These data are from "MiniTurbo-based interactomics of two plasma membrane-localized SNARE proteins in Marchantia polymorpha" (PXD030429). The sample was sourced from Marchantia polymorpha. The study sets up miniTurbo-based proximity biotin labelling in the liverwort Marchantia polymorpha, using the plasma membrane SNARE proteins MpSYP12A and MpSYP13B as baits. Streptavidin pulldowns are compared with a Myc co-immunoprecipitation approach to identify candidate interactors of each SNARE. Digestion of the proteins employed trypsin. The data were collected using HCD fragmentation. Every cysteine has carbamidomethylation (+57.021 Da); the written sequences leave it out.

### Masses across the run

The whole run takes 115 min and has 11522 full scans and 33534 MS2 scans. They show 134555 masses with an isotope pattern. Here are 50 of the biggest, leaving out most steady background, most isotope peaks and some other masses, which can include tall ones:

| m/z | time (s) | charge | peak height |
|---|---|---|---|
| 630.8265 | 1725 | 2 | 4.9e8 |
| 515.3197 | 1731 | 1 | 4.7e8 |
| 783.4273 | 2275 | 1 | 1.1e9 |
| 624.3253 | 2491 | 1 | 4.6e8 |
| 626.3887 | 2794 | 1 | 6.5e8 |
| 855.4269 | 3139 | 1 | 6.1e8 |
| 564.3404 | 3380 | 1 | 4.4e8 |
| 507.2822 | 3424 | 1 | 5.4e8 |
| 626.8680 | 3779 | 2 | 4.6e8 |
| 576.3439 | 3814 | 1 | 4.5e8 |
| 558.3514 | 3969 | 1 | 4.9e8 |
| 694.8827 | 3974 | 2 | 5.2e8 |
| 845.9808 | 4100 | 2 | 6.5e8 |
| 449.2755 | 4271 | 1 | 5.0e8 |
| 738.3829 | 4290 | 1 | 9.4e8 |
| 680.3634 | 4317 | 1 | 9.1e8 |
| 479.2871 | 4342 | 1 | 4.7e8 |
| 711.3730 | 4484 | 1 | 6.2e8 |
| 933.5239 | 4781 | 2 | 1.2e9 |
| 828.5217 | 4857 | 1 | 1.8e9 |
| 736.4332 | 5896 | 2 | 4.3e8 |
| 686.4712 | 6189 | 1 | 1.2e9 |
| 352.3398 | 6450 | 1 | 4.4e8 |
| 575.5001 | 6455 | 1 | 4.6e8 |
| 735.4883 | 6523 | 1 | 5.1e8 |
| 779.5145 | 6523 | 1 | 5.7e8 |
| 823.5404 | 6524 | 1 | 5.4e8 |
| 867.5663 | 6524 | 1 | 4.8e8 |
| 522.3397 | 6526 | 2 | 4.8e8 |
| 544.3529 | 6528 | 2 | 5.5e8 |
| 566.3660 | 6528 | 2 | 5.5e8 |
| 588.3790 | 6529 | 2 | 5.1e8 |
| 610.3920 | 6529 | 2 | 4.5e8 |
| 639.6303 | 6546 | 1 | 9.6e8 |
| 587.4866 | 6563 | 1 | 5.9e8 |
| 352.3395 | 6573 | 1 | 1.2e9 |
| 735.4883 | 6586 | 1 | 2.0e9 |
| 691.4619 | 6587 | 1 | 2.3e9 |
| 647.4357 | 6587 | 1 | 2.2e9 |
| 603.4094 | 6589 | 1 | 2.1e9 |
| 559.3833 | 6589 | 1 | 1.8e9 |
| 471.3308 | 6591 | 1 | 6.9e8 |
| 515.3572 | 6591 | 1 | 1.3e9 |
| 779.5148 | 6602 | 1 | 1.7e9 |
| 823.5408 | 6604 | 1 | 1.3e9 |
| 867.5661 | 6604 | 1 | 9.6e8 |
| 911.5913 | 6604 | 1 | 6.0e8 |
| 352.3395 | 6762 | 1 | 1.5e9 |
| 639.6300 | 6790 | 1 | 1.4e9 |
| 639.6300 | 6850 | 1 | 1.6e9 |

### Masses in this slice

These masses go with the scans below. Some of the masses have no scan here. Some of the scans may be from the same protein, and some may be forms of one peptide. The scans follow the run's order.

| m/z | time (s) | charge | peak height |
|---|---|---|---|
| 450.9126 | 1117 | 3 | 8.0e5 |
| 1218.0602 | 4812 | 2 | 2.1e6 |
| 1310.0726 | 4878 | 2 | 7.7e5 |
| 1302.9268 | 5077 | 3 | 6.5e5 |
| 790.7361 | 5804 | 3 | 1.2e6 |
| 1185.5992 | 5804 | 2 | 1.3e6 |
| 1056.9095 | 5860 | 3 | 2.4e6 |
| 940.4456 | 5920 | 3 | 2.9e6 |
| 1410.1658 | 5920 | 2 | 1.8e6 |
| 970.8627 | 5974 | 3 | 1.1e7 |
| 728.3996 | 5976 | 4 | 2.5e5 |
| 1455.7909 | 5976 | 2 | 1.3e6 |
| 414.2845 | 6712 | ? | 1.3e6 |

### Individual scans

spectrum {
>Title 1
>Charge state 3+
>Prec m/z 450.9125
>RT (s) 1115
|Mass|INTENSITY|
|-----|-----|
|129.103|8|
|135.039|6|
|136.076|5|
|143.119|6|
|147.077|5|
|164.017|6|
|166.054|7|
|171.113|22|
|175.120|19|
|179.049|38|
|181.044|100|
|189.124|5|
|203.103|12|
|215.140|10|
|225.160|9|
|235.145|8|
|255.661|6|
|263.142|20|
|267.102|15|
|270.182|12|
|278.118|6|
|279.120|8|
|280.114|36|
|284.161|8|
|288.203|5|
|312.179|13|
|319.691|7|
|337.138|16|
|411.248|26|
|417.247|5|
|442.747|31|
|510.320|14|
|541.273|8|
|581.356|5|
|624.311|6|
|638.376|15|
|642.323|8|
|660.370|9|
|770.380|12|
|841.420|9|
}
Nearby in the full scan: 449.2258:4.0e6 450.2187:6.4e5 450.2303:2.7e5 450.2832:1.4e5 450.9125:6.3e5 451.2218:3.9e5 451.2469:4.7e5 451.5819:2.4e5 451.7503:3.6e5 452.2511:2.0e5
Suggested sequence: SARPETAGAVVHR [very strong, 99%]
Fragment ions: [(175.120, "y1"), (312.179, "y2"), (411.248, "y3"), (510.320, "y4"), (255.661, "y4^2"), (581.356, "y5"), (638.376, "y6"), (319.691, "y6^2"), (541.273, "b5"), (642.323, "b6"), (770.380, "b8"), (841.420, "b9"), (624.311, "b6-H2O"), (270.182, "internal AVV")]

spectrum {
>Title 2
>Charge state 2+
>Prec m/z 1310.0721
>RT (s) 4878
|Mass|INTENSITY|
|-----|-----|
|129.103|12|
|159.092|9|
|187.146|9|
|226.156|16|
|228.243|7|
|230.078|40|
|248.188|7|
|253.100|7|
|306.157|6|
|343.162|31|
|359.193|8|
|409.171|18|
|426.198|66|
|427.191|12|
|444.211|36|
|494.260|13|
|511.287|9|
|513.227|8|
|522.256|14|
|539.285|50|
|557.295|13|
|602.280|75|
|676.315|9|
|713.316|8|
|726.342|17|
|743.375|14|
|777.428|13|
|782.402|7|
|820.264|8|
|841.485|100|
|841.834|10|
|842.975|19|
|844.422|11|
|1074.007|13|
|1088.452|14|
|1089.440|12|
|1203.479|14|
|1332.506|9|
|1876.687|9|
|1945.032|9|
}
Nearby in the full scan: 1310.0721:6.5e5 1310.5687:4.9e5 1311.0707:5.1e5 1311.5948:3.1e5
Suggested sequence: DNLTLWTSDLQEDGGEDQPKGDDA [strong, 90%]
Fragment ions: [(602.280, "y6"), (1088.452, "y11"), (1203.479, "y12"), (230.078, "b2"), (343.162, "b3"), (444.211, "b4"), (557.295, "b5"), (743.375, "b6"), (844.422, "b7"), (713.316, "y7-NH3"), (426.198, "b4-H2O"), (539.285, "b5-H2O"), (726.342, "b6-NH3"), (226.156, "internal PK"), (159.092, "imm. W")]

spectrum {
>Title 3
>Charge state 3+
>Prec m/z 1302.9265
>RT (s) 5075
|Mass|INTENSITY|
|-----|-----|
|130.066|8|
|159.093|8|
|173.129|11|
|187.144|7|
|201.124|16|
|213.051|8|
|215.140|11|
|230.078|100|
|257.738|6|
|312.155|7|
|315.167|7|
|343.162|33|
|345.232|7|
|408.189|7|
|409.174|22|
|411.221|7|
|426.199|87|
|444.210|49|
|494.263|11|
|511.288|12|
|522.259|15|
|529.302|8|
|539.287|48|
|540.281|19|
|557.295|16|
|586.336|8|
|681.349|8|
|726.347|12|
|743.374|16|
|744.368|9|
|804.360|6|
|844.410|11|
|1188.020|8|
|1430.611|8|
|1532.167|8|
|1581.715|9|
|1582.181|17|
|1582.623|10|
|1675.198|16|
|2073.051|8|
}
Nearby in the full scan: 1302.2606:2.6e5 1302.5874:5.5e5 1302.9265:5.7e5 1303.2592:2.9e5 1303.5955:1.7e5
Suggested sequence: DNLTLWTSDLQEDGGEDQPKGDDAVRAEEGEVESIS isolated at M+2 [weak, 55%]; else none of these [weak, 45%]
Fragment ions: [(230.078, "b2"), (343.162, "b3"), (444.210, "b4"), (557.295, "b5"), (743.374, "b6"), (201.124, "y2-H2O"), (213.051, "b2-NH3"), (426.199, "b4-H2O"), (539.287, "b5-H2O"), (726.347, "b6-NH3"), (315.167, "a3"), (529.302, "a5"), (187.144, "internal LT-CO"), (215.140, "internal LT"), (159.093, "imm. W")]

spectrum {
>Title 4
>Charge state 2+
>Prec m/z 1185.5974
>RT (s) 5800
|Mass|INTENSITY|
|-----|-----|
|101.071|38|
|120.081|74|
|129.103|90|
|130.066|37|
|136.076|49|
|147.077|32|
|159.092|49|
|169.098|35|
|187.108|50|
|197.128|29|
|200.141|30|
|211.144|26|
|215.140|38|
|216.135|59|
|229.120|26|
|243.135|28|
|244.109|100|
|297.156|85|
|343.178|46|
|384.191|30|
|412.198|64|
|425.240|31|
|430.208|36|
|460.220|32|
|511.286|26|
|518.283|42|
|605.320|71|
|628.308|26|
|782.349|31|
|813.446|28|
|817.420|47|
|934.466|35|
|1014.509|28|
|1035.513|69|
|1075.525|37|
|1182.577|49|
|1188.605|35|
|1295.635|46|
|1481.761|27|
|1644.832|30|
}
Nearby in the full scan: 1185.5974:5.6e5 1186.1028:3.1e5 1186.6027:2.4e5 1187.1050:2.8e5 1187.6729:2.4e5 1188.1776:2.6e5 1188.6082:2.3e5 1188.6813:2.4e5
Suggested sequence: WGVSPAQYSVIFTTEVSKELE [very strong, 99%]
Fragment ions: [(518.283, "y4"), (605.320, "y5"), (934.466, "y8"), (1035.513, "y9"), (1182.577, "y10"), (1481.761, "y13"), (1644.832, "y14"), (1014.509, "y18^2"), (244.109, "b2"), (343.178, "b3"), (430.208, "b4"), (1075.525, "b10"), (1188.605, "b11"), (243.135, "y2-H2O"), (412.198, "b4-H2O"), (169.098, "internal PA"), (187.108, "internal VS"), (216.135, "internal SK"), (229.120, "internal EV"), (297.156, "internal PAQ"), (384.191, "internal SPAQ"), (460.220, "internal PAQY"), (101.071, "imm. Q"), (120.081, "imm. F"), (136.076, "imm. Y"), (159.092, "imm. W")]

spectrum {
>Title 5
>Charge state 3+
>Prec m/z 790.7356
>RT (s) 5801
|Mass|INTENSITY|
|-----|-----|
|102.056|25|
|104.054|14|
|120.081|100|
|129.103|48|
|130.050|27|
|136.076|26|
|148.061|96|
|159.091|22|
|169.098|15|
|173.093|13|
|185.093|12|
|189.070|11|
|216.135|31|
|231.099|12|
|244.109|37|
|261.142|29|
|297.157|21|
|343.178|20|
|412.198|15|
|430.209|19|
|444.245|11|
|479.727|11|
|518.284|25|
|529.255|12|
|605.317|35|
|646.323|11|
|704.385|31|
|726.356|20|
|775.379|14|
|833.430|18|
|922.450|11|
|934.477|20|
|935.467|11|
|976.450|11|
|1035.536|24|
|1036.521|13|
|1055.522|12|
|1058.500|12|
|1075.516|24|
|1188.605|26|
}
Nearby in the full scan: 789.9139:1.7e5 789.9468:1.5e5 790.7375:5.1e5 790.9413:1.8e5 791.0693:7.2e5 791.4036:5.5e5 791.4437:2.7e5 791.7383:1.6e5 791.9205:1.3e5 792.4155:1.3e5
Same neutral mass as scan 4, at another charge and at about the same time. The peaks in common include scan 4's b3, b4, b10, b11, y4, y5, y8 and y9.
Suggested sequence: WGVSPAQYSVIFTTEVSKELE [very strong, 99%]
Fragment ions: [(148.061, "y1"), (261.142, "y2"), (518.284, "y4"), (605.317, "y5"), (704.385, "y6"), (833.430, "y7"), (934.477, "y8"), (1035.536, "y9"), (244.109, "b2"), (343.178, "b3"), (430.209, "b4"), (726.356, "b7"), (976.450, "b9"), (1075.516, "b10"), (1188.605, "b11"), (1055.522, "b19^2"), (130.050, "y1-H2O"), (412.198, "b4-H2O"), (1058.500, "b10-NH3"), (169.098, "internal PA"), (185.093, "internal SP"), (216.135, "internal SK"), (231.099, "internal TE"), (297.157, "internal PAQ"), (444.245, "internal EVSK"), (646.323, "internal PAQYSV"), (102.056, "imm. E"), (120.081, "imm. F"), (136.076, "imm. Y"), (159.091, "imm. W")]

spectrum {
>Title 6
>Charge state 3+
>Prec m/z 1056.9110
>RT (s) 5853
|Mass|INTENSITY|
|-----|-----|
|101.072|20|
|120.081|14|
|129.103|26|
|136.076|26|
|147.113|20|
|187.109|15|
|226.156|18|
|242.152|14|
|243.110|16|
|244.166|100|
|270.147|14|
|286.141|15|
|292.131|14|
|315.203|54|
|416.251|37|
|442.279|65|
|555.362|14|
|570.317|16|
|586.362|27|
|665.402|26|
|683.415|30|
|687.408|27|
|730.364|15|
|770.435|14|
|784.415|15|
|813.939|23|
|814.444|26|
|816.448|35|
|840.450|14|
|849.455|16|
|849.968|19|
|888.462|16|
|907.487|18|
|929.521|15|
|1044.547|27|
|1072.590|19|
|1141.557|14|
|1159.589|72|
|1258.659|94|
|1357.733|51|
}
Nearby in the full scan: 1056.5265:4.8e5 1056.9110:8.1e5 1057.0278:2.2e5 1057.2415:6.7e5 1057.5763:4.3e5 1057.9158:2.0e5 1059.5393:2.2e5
Suggested sequence: EKQLAISTALQSAAVDALVVDDLETGLTAPK isolated at M+1 [very strong, 99%]
Fragment ions: [(147.113, "y1"), (244.166, "y2"), (315.203, "y3"), (416.251, "y4"), (586.362, "y6"), (687.408, "y7"), (816.448, "y8"), (929.521, "y9"), (1044.547, "y10"), (1159.589, "y11"), (1258.659, "y12"), (1357.733, "y13"), (570.317, "b5"), (683.415, "b6"), (770.435, "b7"), (813.939, "b16^2"), (849.455, "b17^2"), (129.103, "y1-H2O"), (226.156, "y2-H2O"), (1141.557, "y11-H2O"), (665.402, "b6-H2O"), (840.450, "b17-H2O^2"), (242.152, "internal QL"), (270.147, "internal TAP"), (286.141, "internal AVD"), (101.072, "imm. Q"), (814.444, "b16^2 13C")]

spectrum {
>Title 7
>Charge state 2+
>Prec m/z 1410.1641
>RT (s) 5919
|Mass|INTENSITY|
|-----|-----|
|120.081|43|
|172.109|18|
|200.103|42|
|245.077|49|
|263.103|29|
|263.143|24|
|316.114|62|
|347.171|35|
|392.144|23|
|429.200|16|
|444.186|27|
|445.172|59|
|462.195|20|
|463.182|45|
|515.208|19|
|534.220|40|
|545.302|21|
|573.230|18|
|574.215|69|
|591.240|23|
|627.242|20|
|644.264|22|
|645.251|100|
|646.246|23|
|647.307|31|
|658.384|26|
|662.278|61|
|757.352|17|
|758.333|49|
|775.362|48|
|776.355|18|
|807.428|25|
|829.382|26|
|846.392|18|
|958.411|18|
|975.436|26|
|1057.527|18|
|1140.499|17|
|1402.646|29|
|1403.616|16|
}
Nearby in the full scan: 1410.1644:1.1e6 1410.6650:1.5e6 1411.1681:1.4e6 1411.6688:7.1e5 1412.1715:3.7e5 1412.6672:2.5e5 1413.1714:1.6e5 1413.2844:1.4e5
Suggested sequence: QAFDEAIAELDTLSEESYKDSTLIM [very strong, 99%]
Fragment ions: [(263.143, "y2"), (807.428, "y7"), (1057.527, "y9"), (1402.646, "y12"), (200.103, "b2"), (347.171, "b3"), (462.195, "b4"), (591.240, "b5"), (662.278, "b6"), (775.362, "b7"), (846.392, "b8"), (975.436, "b9"), (444.186, "b4-H2O"), (445.172, "b4-NH3"), (573.230, "b5-H2O"), (574.215, "b5-NH3"), (644.264, "b6-H2O"), (645.251, "b6-NH3"), (757.352, "b7-H2O"), (758.333, "b7-NH3"), (958.411, "b9-NH3"), (172.109, "a2"), (245.077, "internal DE"), (263.103, "internal FD"), (316.114, "internal DEA"), (392.144, "internal FDE"), (429.200, "internal DEAI"), (463.182, "internal AFDE"), (120.081, "imm. F")]

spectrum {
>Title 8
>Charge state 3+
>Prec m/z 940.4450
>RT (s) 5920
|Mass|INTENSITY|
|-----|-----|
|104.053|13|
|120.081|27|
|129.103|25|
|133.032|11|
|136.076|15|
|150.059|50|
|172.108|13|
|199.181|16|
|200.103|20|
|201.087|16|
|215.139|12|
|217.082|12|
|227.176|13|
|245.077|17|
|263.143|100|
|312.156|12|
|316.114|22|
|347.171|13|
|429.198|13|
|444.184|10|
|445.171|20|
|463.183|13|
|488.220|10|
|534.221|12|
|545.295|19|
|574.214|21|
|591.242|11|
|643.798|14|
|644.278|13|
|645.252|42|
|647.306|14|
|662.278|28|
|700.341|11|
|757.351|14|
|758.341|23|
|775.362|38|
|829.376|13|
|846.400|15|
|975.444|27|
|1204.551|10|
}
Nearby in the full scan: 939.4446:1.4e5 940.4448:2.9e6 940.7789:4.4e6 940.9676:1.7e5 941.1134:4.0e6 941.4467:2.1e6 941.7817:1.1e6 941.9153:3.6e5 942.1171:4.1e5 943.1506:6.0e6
Same neutral mass as scan 7, in a different charge state and at about the same time. Recurring here: scan 7's b2, b3, b5, b6, b7, b8, b9 and y2.
Suggested sequence: QAFDEAIAELDTLSEESYKDSTLIM [strong, 90%]
Fragment ions: [(150.059, "y1"), (263.143, "y2"), (200.103, "b2"), (347.171, "b3"), (591.242, "b5"), (662.278, "b6"), (775.362, "b7"), (846.400, "b8"), (975.444, "b9"), (444.184, "b4-H2O"), (445.171, "b4-NH3"), (574.214, "b5-NH3"), (645.252, "b6-NH3"), (757.351, "b7-H2O"), (758.341, "b7-NH3"), (829.376, "b8-NH3"), (172.108, "a2"), (199.181, "internal LI-CO"), (201.087, "internal EA"), (215.139, "internal TL"), (217.082, "internal DT"), (227.176, "internal LI"), (245.077, "internal DE"), (316.114, "internal DEA"), (429.198, "internal DEAI"), (463.183, "internal AFDE"), (104.053, "imm. M"), (120.081, "imm. F"), (136.076, "imm. Y")]

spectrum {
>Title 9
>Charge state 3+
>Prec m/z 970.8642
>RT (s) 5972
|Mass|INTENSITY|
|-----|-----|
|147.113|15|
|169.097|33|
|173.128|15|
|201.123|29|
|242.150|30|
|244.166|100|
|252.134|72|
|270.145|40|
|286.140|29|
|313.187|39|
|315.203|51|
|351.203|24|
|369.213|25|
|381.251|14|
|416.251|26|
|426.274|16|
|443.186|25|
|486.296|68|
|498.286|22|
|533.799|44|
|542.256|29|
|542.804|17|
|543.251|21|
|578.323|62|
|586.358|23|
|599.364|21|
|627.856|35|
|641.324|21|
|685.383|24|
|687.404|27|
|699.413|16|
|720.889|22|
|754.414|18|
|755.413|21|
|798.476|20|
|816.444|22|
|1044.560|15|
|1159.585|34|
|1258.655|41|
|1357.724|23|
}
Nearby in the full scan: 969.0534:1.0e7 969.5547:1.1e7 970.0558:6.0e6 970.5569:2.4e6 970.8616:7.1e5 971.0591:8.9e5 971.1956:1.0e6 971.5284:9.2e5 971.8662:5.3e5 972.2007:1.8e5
Suggested sequence: QLAISTALQSAAVDALVVDDLETGLTAPK [very strong, 99%]
Fragment ions: [(147.113, "y1"), (244.166, "y2"), (315.203, "y3"), (416.251, "y4"), (586.358, "y6"), (687.404, "y7"), (816.444, "y8"), (1044.560, "y10"), (1159.585, "y11"), (1258.655, "y12"), (1357.724, "y13"), (242.150, "b2"), (313.187, "b3"), (426.274, "b4"), (685.383, "b7"), (798.476, "b8"), (169.097, "internal AP"), (173.128, "internal IS-CO"), (201.123, "internal IS"), (252.134, "internal TAP-H2O"), (270.145, "internal TAP"), (286.140, "internal AVD")]

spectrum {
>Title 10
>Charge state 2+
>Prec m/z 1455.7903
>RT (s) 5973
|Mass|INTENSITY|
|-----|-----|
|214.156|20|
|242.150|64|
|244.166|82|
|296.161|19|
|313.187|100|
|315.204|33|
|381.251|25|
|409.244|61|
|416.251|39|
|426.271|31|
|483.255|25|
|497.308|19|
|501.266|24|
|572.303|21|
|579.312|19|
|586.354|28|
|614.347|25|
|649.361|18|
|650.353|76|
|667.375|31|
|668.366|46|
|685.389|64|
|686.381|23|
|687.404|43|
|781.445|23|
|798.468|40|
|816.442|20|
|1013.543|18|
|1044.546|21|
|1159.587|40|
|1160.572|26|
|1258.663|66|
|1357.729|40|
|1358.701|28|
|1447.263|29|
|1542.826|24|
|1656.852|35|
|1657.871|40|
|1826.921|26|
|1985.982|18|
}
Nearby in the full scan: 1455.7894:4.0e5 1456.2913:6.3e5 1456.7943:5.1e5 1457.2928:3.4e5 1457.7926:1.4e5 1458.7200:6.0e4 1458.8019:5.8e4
Same neutral mass as scan 9, at another charge and at about the same time. Recurring here: that scan's y4, y6, y7, y8, y10, y11, y12 and y13.
Suggested sequence: QLAISTALQSAAVDALVVDDLETGLTAPK [very strong, 99%]
Fragment ions: [(244.166, "y2"), (315.204, "y3"), (416.251, "y4"), (586.354, "y6"), (687.404, "y7"), (816.442, "y8"), (1044.546, "y10"), (1159.587, "y11"), (1258.663, "y12"), (1357.729, "y13"), (1656.852, "y16"), (242.150, "b2"), (313.187, "b3"), (426.271, "b4"), (614.347, "b6"), (685.389, "b7"), (798.468, "b8"), (1013.543, "b10"), (296.161, "b3-NH3"), (409.244, "b4-NH3"), (667.375, "b7-H2O"), (668.366, "b7-NH3"), (781.445, "b8-NH3"), (214.156, "a2"), (1447.263, "prec-NH3^2")]

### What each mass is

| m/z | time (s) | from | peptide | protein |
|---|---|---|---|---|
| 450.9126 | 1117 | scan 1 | SARPETAGAVVHR | Large ribosomal subunit protein uL4c (A0A176VDM4) |
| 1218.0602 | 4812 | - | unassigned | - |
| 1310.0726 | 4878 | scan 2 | DNLTLWTSDLQEDGGEDQPKGDDA | 14-3-3 domain-containing protein (A0AAF6BZG6) |
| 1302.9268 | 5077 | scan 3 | DNLTLWTSDLQEDGGEDQPKGDDAVRAEEGEVESIS isolated at M+2 (uncertain) | 14-3-3 domain-containing protein (A0AAF6BZG6), if the peptide is right |
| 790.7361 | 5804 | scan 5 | WGVSPAQYSVIFTTEVSKELE | Large ribosomal subunit protein uL4c (A0A176VDM4) |
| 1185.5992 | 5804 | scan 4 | WGVSPAQYSVIFTTEVSKELE | Large ribosomal subunit protein uL4c (A0A176VDM4) |
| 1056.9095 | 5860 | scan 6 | EKQLAISTALQSAAVDALVVDDLETGLTAPK isolated at M+1 | Large ribosomal subunit protein uL4c (A0A176VDM4) |
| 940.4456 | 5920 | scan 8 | QAFDEAIAELDTLSEESYKDSTLIM | 14-3-3 domain-containing protein (A0AAF6BZG6) |
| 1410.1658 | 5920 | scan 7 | QAFDEAIAELDTLSEESYKDSTLIM | 14-3-3 domain-containing protein (A0AAF6BZG6) |
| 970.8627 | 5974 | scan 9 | QLAISTALQSAAVDALVVDDLETGLTAPK | Large ribosomal subunit protein uL4c (A0A176VDM4) |
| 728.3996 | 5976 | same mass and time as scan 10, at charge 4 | QLAISTALQSAAVDALVVDDLETGLTAPK | Large ribosomal subunit protein uL4c (A0A176VDM4) |
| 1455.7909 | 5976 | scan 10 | QLAISTALQSAAVDALVVDDLETGLTAPK | Large ribosomal subunit protein uL4c (A0A176VDM4) |
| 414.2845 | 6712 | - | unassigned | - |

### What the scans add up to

- Scans 1, 4, 5, 6, 9 and 10: 4 peptides of Large ribosomal subunit protein uL4c (AXG93_461s1150, A0A176VDM4). These scans cover residues 79-91, 161-191 and 202-222 of its 315 residues.
- Scans 2, 7 and 8: 2 peptides of 14-3-3 domain-containing protein (Mp_7g14230, A0AAF6BZG6). These scans cover residues 200-224 and 229-252 of its 264 residues. Scan 3 may belong here too.